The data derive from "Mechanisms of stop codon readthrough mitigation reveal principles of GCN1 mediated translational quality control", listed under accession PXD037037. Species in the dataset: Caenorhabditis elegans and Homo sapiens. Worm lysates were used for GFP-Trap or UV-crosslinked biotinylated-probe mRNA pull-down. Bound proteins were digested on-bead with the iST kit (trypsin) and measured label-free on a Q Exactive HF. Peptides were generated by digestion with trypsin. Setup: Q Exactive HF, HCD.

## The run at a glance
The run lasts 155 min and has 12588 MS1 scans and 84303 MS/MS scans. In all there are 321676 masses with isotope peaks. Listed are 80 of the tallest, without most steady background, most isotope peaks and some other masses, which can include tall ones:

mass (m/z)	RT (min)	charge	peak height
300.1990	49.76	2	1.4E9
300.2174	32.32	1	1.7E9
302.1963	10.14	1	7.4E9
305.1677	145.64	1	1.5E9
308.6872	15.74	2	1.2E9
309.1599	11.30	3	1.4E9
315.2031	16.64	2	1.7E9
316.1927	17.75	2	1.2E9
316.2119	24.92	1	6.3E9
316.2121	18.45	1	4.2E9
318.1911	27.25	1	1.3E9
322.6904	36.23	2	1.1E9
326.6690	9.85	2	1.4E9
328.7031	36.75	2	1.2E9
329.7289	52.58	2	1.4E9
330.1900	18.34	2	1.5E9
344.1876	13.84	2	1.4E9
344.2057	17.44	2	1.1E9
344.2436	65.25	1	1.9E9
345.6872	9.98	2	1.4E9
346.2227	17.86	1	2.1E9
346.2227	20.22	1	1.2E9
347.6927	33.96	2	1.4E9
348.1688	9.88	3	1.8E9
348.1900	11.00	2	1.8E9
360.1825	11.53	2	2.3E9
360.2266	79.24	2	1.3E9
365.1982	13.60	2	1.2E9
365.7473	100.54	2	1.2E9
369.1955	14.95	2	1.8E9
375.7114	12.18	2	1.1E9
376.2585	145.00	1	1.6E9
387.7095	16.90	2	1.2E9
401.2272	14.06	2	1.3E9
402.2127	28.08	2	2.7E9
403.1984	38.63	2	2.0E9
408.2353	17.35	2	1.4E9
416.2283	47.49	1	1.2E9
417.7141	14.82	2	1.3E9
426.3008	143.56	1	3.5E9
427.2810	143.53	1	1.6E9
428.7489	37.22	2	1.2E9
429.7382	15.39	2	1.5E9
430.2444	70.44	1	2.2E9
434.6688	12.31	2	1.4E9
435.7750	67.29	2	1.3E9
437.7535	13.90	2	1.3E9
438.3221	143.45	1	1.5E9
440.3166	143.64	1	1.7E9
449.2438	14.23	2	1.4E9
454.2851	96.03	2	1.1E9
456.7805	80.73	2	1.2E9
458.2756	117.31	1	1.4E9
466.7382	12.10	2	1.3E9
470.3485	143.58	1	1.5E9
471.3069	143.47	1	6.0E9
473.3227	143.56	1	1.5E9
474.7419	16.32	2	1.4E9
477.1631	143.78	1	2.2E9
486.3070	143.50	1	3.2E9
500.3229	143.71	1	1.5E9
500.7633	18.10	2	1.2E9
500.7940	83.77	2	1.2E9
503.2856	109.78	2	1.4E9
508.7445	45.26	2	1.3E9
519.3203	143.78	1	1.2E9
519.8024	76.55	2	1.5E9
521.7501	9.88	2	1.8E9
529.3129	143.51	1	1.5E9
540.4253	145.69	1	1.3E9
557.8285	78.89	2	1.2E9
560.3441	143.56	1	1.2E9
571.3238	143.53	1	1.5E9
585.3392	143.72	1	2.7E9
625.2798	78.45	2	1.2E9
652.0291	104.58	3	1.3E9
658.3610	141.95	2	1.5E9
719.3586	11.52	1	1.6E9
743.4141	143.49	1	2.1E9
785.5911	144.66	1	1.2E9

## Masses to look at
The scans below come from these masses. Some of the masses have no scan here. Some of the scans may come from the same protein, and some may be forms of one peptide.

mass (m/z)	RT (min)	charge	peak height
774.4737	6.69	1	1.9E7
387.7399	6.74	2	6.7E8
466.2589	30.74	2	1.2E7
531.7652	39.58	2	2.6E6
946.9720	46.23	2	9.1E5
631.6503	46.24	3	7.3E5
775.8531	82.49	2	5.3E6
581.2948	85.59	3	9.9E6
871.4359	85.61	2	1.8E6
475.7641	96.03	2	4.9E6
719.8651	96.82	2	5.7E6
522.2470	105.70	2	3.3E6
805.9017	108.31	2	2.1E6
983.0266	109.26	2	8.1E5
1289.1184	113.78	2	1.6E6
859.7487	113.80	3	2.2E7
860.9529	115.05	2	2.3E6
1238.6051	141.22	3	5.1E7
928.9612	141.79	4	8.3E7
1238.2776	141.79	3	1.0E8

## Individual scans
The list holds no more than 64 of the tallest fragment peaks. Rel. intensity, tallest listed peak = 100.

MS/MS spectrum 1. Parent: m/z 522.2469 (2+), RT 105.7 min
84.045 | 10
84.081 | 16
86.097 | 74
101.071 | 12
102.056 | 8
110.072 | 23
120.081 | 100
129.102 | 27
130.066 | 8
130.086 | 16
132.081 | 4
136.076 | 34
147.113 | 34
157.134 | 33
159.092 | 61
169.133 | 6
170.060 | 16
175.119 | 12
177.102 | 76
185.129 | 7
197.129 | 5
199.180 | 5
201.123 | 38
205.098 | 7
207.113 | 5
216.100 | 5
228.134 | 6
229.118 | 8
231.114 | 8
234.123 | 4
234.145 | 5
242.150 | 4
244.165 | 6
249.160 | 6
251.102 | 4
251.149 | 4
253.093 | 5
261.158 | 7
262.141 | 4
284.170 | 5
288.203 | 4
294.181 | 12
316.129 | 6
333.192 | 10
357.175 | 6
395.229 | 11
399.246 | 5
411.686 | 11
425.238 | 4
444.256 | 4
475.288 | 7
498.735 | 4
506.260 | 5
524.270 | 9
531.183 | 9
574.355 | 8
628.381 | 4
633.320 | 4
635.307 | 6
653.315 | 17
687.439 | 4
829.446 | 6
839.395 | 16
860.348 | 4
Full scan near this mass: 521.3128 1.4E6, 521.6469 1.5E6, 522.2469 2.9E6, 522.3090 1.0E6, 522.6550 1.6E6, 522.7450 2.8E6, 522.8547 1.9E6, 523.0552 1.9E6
Peptide candidates:
1. GFWEETFK	very strong
Fragment annotation:
84.045 → E-H2O immonium
84.081 → K-NH3 immonium
102.056 → E immonium
120.081 → F immonium
129.102 → y1-H2O
130.086 → y1-NH3
147.113 → y1
159.092 → W immonium
177.102 → a2
205.098 → b2
294.181 → y2
316.129 → internal WE
395.229 → y3
411.686 → y6-NH3²⁺
506.260 → y4-H2O
524.270 → y4
635.307 → y5-H2O
653.315 → y5
839.395 → y6

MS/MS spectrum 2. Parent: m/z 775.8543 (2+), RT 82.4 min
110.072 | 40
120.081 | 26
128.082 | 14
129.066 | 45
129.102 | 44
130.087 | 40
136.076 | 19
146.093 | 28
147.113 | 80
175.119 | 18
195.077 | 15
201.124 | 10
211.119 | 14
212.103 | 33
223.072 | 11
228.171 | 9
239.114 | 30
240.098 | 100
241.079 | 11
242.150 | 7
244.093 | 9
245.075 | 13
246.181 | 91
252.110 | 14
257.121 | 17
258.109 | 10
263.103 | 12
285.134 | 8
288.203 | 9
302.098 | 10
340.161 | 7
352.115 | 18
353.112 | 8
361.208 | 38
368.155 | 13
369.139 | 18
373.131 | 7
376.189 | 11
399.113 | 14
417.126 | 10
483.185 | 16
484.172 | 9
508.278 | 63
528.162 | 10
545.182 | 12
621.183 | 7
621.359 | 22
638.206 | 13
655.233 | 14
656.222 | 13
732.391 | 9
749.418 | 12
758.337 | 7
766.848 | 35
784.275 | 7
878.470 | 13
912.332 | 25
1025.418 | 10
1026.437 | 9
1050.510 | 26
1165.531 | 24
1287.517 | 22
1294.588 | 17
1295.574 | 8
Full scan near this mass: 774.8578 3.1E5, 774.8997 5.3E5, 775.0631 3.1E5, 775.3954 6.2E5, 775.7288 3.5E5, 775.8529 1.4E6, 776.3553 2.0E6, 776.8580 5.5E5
Peptide candidates:
1. QQEDGDEQIFDVK	very strong
Fragment annotation:
120.081 → F immonium
129.102 → y1-H2O
130.087 → y1-NH3
147.113 → y1
228.171 → y2-H2O
239.114 → b2-H2O
240.098 → b2-NH3
242.150 → internal QI
245.075 → internal ED
246.181 → y2
257.121 → b2
258.109 → internal QE
263.103 → internal FD
302.098 → internal EDG
361.208 → y3
368.155 → b3-H2O
369.139 → b3-NH3
376.189 → internal IFD
417.126 → internal EDGD
483.185 → b4-H2O
484.172 → b4-NH3
508.278 → y4
621.359 → y5
655.233 → b6-H2O
656.222 → b6-NH3
732.391 → y6-NH3
749.418 → y6
766.848 → precursor-H2O²⁺
784.275 → b7-H2O
878.470 → y7
912.332 → b8-H2O
1025.418 → b9-H2O
1050.510 → y9
1165.531 → y10
1287.517 → b11-H2O
1294.588 → y11

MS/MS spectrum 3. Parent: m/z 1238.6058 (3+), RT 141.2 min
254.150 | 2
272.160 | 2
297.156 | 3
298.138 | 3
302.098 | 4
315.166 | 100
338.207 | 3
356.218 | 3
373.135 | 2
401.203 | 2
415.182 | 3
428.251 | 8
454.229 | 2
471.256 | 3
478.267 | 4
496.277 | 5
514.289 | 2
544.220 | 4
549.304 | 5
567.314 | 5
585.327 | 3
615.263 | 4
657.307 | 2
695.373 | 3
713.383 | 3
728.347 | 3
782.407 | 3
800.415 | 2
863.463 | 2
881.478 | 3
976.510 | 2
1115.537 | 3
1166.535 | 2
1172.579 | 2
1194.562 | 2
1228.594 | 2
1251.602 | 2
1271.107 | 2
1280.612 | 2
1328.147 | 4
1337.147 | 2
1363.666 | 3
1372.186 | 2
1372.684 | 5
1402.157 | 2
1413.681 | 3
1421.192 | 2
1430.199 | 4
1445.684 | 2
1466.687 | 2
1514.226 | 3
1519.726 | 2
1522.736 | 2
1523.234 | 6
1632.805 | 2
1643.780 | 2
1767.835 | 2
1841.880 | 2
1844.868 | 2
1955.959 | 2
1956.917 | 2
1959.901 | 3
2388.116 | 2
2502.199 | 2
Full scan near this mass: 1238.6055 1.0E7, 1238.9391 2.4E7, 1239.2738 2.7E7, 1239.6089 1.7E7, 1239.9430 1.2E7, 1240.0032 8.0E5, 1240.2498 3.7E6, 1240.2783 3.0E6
Peptide candidates: not identified

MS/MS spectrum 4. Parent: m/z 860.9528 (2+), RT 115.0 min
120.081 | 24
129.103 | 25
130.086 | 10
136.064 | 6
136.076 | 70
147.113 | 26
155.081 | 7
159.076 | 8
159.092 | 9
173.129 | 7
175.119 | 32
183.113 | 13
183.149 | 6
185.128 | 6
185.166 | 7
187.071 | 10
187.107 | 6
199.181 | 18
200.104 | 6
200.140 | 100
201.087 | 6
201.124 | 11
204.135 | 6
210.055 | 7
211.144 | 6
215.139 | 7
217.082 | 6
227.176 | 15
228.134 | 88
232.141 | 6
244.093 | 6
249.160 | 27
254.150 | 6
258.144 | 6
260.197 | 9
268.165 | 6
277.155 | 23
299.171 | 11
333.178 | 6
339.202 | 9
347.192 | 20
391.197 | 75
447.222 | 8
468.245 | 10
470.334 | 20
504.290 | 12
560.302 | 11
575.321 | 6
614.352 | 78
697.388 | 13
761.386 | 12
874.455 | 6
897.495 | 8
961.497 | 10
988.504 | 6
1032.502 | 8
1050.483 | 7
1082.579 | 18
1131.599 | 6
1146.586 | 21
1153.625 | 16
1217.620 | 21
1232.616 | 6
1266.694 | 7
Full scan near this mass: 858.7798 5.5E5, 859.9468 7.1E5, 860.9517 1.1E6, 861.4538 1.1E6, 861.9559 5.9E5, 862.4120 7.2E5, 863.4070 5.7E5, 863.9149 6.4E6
Peptide candidates:
1. NIYLAGGASLM(+15.99)PGIAEK	very strong
Fragment annotation:
129.103 → y1-H2O
130.086 → y1-NH3
136.076 → Y immonium
147.113 → y1
155.081 → internal PG
159.076 → internal AS
173.129 → internal SL-CO
183.113 → internal SL-H2O
185.128 → internal LA
200.140 → a2
201.087 → internal AE
201.124 → internal SL
228.134 → b2
249.160 → internal IY-CO
258.144 → y2-H2O
268.165 → internal PGI
277.155 → internal IY
299.171 → internal LAGG
339.202 → internal PGIA
347.192 → y3
391.197 → b3
468.245 → internal PGIAE
575.321 → b5
614.352 → y6
697.388 → y7-CH4SO
761.386 → y7
961.497 → y9
1082.579 → y12-CH4SO
1146.586 → y12
1153.625 → y13-CH4SO
1217.620 → y13

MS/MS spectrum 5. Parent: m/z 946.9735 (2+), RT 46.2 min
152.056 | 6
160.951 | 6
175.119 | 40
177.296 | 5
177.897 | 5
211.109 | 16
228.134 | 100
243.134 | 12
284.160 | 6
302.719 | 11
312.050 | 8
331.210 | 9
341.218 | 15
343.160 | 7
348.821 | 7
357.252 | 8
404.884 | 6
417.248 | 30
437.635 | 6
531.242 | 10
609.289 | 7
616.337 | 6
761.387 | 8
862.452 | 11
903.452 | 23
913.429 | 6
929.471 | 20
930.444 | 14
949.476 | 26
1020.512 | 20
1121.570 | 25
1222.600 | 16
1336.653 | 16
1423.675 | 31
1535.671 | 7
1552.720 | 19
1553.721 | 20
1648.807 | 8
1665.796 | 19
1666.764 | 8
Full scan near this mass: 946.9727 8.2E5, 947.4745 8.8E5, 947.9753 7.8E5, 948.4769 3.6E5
Peptide candidates:
1. VQIESNTTASTTQNSGVR	very strong
Fragment annotation:
175.119 → y1
211.109 → b2-NH3
228.134 → b2
243.134 → internal IE
331.210 → y3
341.218 → b3
761.387 → y7
862.452 → y8
949.476 → y9
1020.512 → y10
1121.570 → y11
1222.600 → y12
1336.653 → y13
1423.675 → y14
1535.671 → y15-NH3
1552.720 → y15
1553.721 → y15+i
1648.807 → y16-NH3
1665.796 → y16

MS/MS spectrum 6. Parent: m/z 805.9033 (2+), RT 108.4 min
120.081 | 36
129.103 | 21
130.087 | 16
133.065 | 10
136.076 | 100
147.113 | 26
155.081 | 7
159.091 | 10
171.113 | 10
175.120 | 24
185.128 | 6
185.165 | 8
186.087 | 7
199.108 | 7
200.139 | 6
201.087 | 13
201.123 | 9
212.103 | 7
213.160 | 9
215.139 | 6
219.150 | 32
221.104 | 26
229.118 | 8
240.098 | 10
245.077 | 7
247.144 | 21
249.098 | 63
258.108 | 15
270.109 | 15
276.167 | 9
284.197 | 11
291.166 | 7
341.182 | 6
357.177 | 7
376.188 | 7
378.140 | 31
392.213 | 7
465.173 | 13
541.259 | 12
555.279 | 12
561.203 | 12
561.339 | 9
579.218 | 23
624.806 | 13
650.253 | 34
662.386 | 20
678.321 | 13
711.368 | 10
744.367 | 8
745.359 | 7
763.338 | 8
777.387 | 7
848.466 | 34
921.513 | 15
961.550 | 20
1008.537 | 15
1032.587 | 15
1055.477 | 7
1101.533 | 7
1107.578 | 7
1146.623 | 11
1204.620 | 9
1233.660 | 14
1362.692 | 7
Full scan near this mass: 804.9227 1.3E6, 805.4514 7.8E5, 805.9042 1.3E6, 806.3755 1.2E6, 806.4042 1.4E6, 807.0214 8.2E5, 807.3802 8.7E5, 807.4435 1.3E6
Peptide candidates:
1. (-17.03)-QHESNALWTTAITR	very strong
Fragment annotation:
159.091 → W immonium
175.120 → y1
221.104 → a2
249.098 → b2
276.167 → y2
378.140 → b3
465.173 → b4
561.203 → b5-H2O
561.339 → y5
579.218 → b5
650.253 → b6
662.386 → y6
763.338 → b7
848.466 → y7
961.550 → y8
1032.587 → y9
1146.623 → y10
1233.660 → y11
1362.692 → y12

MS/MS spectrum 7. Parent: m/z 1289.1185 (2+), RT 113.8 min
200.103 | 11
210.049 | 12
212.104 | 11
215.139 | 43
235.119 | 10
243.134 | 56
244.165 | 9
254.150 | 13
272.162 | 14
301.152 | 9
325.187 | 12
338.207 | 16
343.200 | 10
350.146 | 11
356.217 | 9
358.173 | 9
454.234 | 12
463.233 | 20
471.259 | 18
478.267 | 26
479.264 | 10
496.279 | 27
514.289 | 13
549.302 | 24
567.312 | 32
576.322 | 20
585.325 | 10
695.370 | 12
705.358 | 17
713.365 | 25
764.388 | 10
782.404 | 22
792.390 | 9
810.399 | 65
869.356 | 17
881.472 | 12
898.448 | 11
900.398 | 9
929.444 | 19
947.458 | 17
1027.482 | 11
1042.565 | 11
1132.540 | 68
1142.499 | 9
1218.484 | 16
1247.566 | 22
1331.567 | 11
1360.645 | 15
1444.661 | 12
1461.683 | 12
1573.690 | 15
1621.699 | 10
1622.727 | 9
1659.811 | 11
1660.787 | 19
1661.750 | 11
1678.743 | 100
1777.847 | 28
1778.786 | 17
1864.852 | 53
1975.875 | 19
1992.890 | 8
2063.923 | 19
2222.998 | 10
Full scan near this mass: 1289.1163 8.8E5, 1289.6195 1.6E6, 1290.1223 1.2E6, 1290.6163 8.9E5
Peptide candidates:
1. EILGTAQSVGC(+57.02)TIDGQHPHDIIES	very strong
Fragment annotation:
200.103 → internal AQ
215.139 → a2
235.119 → internal HP
243.134 → b2
254.150 → internal LGT-H2O
272.162 → internal LGT
301.152 → internal TAQ
338.207 → b3-H2O
350.146 → internal PHD
356.217 → b3
358.173 → internal GTAQ
463.233 → internal PHDI
496.279 → b5-H2O
514.289 → b5
567.312 → b6-H2O
585.325 → b6
695.370 → b7-H2O
705.358 → internal PHDIIE
782.404 → b8-H2O
792.390 → y7-H2O
810.399 → y7
881.472 → b9-H2O
929.444 → y8-H2O
947.458 → y8
1132.540 → y10
1247.566 → y11
1360.645 → y12
1444.661 → y13-NH3
1461.683 → y13
1621.699 → y14
1678.743 → y15
1864.852 → b18
1975.875 → y18-NH3
1992.890 → y18
2063.923 → y19

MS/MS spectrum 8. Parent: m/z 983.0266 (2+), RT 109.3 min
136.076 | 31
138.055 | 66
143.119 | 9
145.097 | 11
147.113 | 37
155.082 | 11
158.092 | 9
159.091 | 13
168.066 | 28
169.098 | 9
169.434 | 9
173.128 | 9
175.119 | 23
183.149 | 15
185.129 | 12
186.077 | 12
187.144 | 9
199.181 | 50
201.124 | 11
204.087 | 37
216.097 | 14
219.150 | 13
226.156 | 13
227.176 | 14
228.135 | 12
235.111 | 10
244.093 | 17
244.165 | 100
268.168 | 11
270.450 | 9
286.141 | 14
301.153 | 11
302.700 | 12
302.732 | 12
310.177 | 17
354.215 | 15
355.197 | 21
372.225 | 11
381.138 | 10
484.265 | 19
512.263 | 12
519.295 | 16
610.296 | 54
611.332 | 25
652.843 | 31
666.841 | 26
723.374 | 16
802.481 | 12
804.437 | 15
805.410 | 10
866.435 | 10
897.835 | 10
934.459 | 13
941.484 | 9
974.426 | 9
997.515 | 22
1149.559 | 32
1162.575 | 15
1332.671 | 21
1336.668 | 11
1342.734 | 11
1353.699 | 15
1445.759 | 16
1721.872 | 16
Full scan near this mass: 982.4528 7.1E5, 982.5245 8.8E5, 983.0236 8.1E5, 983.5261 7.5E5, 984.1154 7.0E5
Peptide candidates:
1. FVQHVGHEIDGLIFQPK at M+1	very strong
Fragment annotation:
147.113 → y1
219.150 → a2
226.156 → y2-H2O
244.165 → y2
286.141 → internal IDG
354.215 → y3-H2O
355.197 → y3-NH3
372.225 → y3
484.265 → a4
512.263 → b4
519.295 → y4
610.296 → b11²⁺
611.332 → b5
666.841 → b12²⁺
723.374 → b13²⁺
802.481 → y7
805.410 → b7
934.459 → b8
1162.575 → b10
1332.671 → b12
1353.699 → y12
1445.759 → b13

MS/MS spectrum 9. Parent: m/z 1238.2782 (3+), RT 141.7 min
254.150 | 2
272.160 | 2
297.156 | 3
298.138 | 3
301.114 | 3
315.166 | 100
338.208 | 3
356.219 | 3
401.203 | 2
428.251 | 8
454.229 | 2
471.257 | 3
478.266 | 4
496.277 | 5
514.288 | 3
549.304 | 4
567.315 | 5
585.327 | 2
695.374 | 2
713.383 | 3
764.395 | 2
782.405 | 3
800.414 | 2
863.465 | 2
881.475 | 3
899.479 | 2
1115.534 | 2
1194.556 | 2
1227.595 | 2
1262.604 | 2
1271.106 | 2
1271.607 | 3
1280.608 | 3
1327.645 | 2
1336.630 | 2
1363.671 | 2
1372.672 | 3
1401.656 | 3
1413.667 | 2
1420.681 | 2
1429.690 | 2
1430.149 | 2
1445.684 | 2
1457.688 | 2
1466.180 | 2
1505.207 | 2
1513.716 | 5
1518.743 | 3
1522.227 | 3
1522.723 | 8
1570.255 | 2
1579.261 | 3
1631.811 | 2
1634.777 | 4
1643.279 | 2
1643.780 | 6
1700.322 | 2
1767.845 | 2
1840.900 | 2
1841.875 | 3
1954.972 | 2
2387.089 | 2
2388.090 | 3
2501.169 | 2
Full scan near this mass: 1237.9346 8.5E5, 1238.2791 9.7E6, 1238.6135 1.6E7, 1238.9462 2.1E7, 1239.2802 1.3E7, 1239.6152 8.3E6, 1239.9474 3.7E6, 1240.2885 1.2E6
Compared with scan 7, this peptide measures about 1135.59 Da heavier. Recurring here: that scan's b3, b5 and b6.
Peptide candidates:
1. EILGTAQSVGC(+57.02)TIDGQHPHDIIESIANGEIEIPAQ	strong
Fragment annotation:
254.150 → internal LGT-H2O
272.160 → internal LGT
297.156 → y3-H2O
298.138 → y3-NH3
301.114 → internal DGQ
315.166 → y3
338.208 → b3-H2O
356.219 → b3
401.203 → internal ESIA
428.251 → y4
496.277 → b5-H2O
514.288 → b5
567.315 → b6-H2O
585.327 → b6
695.374 → b7-H2O
713.383 → b7
782.405 → b8-H2O
800.414 → b8
881.475 → b9-H2O
899.479 → b9
1115.534 → b21²⁺
1227.595 → b23-H2O²⁺
1271.106 → b24-H2O²⁺
1271.607 → b24-NH3²⁺
1327.645 → b25-H2O²⁺
1336.630 → b25²⁺
1363.671 → b26-NH3²⁺
1420.681 → b27-NH3²⁺
1445.684 → b14
1457.688 → b28²⁺
1513.716 → b29-NH3²⁺
1522.227 → b29²⁺
1522.723 → b29²⁺+i
1570.255 → b30-NH3²⁺
1634.777 → b31-NH3²⁺
1643.279 → b31²⁺
1643.780 → b31²⁺+i
1767.845 → b17

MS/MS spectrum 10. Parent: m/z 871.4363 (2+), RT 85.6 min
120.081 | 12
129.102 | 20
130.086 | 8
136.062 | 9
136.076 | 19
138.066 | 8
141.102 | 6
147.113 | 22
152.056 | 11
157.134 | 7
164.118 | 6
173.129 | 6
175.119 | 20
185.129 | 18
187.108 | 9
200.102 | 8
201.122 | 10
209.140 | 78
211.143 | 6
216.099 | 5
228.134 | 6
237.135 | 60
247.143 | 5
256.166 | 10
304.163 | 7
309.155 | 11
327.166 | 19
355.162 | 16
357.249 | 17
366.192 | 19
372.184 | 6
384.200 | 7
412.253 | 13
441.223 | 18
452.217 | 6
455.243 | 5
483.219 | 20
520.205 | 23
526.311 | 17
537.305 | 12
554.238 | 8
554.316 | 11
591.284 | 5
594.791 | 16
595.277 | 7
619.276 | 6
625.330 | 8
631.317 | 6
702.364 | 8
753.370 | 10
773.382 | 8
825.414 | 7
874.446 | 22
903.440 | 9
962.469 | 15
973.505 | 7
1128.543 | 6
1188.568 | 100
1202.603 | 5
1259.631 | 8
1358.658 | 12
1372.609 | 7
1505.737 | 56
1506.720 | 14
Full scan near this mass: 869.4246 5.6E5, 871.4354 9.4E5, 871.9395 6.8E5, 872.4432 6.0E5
Peptide candidates:
1. HVFGIPEHAESYSLR	very strong
Fragment annotation:
120.081 → F immonium
136.076 → Y immonium
173.129 → internal SL-CO
175.119 → y1
201.122 → internal SL
209.140 → a2
211.143 → internal IP
237.135 → b2
247.143 → internal VF
304.163 → internal VFG
366.192 → b3-H2O
384.200 → b3
441.223 → b4
526.311 → a5
554.316 → b5
594.791 → y10²⁺
625.330 → y5
753.370 → y13²⁺
825.414 → y7
962.469 → y8
1188.568 → y10
1358.658 → y12
1505.737 → y13

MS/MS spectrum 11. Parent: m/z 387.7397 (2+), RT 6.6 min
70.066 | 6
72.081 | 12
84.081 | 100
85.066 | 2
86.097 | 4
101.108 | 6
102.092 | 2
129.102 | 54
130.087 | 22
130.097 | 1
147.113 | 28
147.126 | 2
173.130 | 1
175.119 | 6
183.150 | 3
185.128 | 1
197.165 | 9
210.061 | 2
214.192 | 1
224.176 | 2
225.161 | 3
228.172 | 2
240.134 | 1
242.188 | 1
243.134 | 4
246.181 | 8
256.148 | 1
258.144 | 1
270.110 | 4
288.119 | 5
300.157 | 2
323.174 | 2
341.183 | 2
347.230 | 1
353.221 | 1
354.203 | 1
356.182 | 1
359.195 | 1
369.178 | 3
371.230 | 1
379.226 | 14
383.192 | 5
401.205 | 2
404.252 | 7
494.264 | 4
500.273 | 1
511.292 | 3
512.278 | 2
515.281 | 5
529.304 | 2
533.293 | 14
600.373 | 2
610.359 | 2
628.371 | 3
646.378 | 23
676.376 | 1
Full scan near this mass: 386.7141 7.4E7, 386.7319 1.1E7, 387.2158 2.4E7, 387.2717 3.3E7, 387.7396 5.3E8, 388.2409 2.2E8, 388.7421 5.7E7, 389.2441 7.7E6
Peptide candidates:
1. KLEGTVK	very strong
Fragment annotation:
72.081 → V immonium
84.081 → K-NH3 immonium
86.097 → L/I immonium
101.108 → a1
129.102 → y1-H2O
130.087 → y1-NH3
147.113 → y1
214.192 → a2
224.176 → b2-H2O
225.161 → b2-NH3
228.172 → y2-H2O
242.188 → b2
243.134 → internal LE
246.181 → y2
256.148 → b5-H2O²⁺
258.144 → y5-H2O²⁺
270.110 → internal EGT-H2O
288.119 → internal EGT
300.157 → internal LEG
347.230 → y3
353.221 → b3-H2O
354.203 → b3-NH3
371.230 → b3
379.226 → precursor-NH3²⁺
401.205 → internal LEGT
404.252 → y4
511.292 → b5-H2O
512.278 → b5-NH3
515.281 → y5-H2O
529.304 → b5
533.293 → y5
600.373 → a6
610.359 → b6-H2O
628.371 → b6
646.378 → y6

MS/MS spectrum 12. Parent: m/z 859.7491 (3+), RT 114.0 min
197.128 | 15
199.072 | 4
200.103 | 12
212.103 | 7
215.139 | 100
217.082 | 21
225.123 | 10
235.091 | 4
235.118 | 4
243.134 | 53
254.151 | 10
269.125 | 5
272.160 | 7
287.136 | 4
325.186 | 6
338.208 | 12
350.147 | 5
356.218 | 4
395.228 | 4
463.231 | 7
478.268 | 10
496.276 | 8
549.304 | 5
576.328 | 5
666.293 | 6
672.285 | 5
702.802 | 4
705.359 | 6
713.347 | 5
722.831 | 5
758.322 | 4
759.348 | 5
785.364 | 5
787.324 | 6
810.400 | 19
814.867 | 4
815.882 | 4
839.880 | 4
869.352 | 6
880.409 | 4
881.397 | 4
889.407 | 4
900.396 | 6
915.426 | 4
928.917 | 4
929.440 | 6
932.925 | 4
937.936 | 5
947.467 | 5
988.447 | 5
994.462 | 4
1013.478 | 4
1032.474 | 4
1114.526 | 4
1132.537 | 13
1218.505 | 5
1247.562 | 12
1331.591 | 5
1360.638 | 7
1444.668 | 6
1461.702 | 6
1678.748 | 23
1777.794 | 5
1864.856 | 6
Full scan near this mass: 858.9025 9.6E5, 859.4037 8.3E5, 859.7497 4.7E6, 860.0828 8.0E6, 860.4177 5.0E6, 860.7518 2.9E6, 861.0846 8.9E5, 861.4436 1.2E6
The same neutral mass as scan 7, in a different charge state and at about the same time. Recurring here: scan 7's b18, y7, y8, y10, y11, y12, y13 and y15.
Peptide candidates:
1. EILGTAQSVGC(+57.02)TIDGQHPHDIIES	very strong
Fragment annotation:
200.103 → internal AQ
215.139 → a2
217.082 → y2-H2O
225.123 → b2-H2O
235.091 → y2
235.118 → internal HP
243.134 → b2
254.151 → internal LGT-H2O
269.125 → internal AQS-H2O
272.160 → internal LGT
287.136 → internal AQS
338.208 → b3-H2O
350.147 → internal PHD
356.218 → b3
395.228 → b4-H2O
463.231 → internal PHDI
496.276 → b5-H2O
705.359 → internal PHDIIE
713.347 → y6
722.831 → y13-NH3²⁺
810.400 → y7
839.880 → y15²⁺
880.409 → y16-H2O²⁺
889.407 → y16²⁺
929.440 → y8-H2O
932.925 → y17²⁺
947.467 → y8
988.447 → y18-NH3²⁺
1032.474 → y19²⁺
1114.526 → y10-H2O
1132.537 → y10
1247.562 → y11
1360.638 → y12
1444.668 → y13-NH3
1461.702 → y13
1678.748 → y15
1777.794 → y16
1864.856 → b18

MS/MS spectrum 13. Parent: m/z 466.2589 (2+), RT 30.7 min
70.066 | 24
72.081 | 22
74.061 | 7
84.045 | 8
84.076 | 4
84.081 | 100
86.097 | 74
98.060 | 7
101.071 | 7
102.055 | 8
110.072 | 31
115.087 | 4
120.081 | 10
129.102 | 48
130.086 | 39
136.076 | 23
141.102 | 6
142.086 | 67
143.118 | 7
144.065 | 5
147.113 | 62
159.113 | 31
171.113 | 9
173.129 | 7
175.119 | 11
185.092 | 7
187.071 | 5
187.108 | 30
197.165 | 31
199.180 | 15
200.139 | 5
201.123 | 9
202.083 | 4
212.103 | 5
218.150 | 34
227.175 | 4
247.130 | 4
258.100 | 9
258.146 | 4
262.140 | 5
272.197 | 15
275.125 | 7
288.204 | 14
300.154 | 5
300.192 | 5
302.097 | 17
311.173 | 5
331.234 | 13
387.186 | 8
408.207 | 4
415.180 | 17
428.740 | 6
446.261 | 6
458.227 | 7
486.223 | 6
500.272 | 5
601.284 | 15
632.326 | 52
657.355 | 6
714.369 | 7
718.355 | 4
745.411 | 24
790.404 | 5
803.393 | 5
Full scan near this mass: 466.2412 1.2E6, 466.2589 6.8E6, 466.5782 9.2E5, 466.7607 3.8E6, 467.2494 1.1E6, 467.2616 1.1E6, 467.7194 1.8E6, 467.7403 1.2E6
Peptide candidates:
1. K(+58.01)IGEDIAK	moderate
Fragment annotation:
84.045 → E-H2O immonium
84.081 → K-NH3 immonium
86.097 → L/I immonium
102.055 → E immonium
129.102 → y1-H2O
130.086 → y1-NH3
147.113 → y1
159.113 → a1
200.139 → y2-H2O
201.123 → y2-NH3
218.150 → y2
272.197 → a2
300.154 → internal IGE
300.192 → b2
302.097 → internal GED
331.234 → y3
415.180 → internal IGED
446.261 → y4
601.284 → b5
632.326 → y6
714.369 → b6
745.411 → y7

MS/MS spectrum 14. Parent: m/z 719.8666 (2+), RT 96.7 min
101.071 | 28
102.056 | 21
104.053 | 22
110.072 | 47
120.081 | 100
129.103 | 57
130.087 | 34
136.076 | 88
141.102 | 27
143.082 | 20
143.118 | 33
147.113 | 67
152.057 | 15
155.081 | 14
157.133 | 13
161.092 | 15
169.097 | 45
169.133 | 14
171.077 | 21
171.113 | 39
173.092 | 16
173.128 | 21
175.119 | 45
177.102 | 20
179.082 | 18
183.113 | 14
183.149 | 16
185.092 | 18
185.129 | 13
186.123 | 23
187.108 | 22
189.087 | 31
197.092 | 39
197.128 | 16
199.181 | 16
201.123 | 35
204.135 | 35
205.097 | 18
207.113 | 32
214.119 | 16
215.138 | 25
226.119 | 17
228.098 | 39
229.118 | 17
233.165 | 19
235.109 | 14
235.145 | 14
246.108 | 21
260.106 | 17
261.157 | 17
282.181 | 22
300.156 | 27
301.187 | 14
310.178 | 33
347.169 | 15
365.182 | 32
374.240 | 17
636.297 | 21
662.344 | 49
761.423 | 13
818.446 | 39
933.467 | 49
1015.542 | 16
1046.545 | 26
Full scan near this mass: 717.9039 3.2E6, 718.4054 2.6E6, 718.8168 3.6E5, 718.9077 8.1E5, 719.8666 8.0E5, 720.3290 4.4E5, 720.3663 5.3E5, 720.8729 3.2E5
Peptide candidates: no peptide assigned

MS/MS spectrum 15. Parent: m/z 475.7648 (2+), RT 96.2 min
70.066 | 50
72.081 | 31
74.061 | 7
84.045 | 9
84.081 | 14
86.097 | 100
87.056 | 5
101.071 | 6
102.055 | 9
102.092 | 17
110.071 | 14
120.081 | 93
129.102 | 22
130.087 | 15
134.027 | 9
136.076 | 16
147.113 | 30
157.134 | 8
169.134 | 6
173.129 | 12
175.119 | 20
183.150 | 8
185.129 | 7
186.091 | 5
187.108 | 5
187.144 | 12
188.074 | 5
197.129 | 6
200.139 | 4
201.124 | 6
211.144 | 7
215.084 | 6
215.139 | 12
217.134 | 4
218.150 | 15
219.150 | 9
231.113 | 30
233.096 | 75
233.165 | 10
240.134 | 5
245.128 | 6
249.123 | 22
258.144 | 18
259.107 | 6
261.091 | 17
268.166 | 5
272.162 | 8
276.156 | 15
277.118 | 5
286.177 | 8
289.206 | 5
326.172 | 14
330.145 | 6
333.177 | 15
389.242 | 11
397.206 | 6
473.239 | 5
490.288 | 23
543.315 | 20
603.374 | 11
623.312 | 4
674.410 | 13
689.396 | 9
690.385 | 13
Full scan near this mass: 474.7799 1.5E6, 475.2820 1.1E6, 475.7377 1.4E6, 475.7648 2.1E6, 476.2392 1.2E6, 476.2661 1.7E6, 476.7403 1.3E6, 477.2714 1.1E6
Peptide candidates:
1. EFALTLEK	very strong
Fragment annotation:
74.061 → T immonium
84.045 → E-H2O immonium
84.081 → K-NH3 immonium
86.097 → L/I immonium
102.055 → a1
120.081 → F immonium
129.102 → y1-H2O
130.087 → y1-NH3
147.113 → y1
249.123 → a2
258.144 → y2-H2O
259.107 → b2-H2O
268.166 → internal ALT-H2O
276.156 → y2
277.118 → b2
286.177 → internal ALT
330.145 → b3-H2O
389.242 → y3
490.288 → y4
603.374 → y5
674.410 → y6

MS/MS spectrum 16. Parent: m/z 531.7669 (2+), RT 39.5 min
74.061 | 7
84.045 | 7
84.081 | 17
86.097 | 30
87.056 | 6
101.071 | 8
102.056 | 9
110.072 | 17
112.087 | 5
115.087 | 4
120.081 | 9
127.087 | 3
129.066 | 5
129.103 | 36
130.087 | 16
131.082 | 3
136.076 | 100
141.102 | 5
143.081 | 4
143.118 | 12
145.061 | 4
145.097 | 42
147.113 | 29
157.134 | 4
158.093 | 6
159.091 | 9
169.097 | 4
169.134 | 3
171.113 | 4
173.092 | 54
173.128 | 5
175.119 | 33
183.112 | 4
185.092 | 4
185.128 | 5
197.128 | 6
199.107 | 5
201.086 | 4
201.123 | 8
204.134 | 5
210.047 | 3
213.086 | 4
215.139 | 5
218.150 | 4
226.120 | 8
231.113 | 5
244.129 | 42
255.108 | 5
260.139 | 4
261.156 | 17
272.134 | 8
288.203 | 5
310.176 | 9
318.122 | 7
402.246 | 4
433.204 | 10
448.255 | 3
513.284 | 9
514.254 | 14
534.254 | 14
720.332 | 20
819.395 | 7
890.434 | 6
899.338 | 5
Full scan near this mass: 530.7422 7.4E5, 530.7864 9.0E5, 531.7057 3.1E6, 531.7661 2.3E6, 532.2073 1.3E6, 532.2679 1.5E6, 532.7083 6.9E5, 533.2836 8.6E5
Peptide candidates:
1. TAAVWTGDNK	very strong
Fragment annotation:
74.061 → a1
84.081 → K-NH3 immonium
87.056 → N immonium
129.103 → y1-H2O
130.087 → y1-NH3
145.097 → a2
147.113 → y1
159.091 → W immonium
173.092 → b2
226.120 → b3-H2O
244.129 → b3
261.156 → y2
433.204 → y4
534.254 → y5
720.332 → y6
819.395 → y7
890.434 → y8

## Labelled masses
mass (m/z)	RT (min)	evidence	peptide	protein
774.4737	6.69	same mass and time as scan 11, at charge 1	KLEGTVK	rpl-12
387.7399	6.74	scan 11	KLEGTVK	rpl-12
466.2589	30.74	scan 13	K(+58.01)IGEDIAK (uncertain)	rpl-12, if the peptide is right
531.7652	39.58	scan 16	TAAVWTGDNK	aagr-4
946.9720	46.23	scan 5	VQIESNTTASTTQNSGVR	sel-12
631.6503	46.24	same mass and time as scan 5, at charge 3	VQIESNTTASTTQNSGVR	sel-12
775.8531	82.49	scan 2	QQEDGDEQIFDVK	Tnp_DDE_dom domain-containing protein (O18686)
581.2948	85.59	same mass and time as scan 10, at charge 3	HVFGIPEHAESYSLR	aagr-4
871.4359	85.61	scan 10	HVFGIPEHAESYSLR	aagr-4
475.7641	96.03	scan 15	EFALTLEK	lig-1
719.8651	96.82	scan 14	unlabelled	-
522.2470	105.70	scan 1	GFWEETFK	aagr-4
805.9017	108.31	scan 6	(-17.03)-QHESNALWTTAITR	Tnp_DDE_dom domain-containing protein (O18686)
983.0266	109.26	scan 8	FVQHVGHEIDGLIFQPK at M+1	cel-1
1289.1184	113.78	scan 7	EILGTAQSVGC(+57.02)TIDGQHPHDIIES	rpl-12
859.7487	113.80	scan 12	EILGTAQSVGC(+57.02)TIDGQHPHDIIES	rpl-12
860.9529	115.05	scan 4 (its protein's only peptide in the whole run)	NIYLAGGASLM(+15.99)PGIAEK	PH domain-containing protein (Q20329) (rests on one peptide)
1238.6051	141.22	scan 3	unlabelled	-
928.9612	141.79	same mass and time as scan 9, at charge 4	EILGTAQSVGC(+57.02)TIDGQHPHDIIESIANGEIEIPAQ	rpl-12
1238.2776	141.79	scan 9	EILGTAQSVGC(+57.02)TIDGQHPHDIIESIANGEIEIPAQ	rpl-12

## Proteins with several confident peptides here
- Scans 1, 10 and 16: 3 peptides of Glycoside hydrolase family 31 N-terminal domain-containing protein (aagr-4, O17352). These scans cover residues 175-182, 206-220 and 563-572 of its 903 residues.
- Scans 2 and 6: 2 peptides of Tnp_DDE_dom domain-containing protein (CELE_F26E4.2, O18686). These scans cover residues 22-34 and 57-70 of its 137 residues.
- Scans 7, 9, 11 and 12: 3 peptides of Large ribosomal subunit protein uL11 (rpl-12, P61866). These scans cover residues 124-165 of its 165 residues. Scan 13 may belong here too.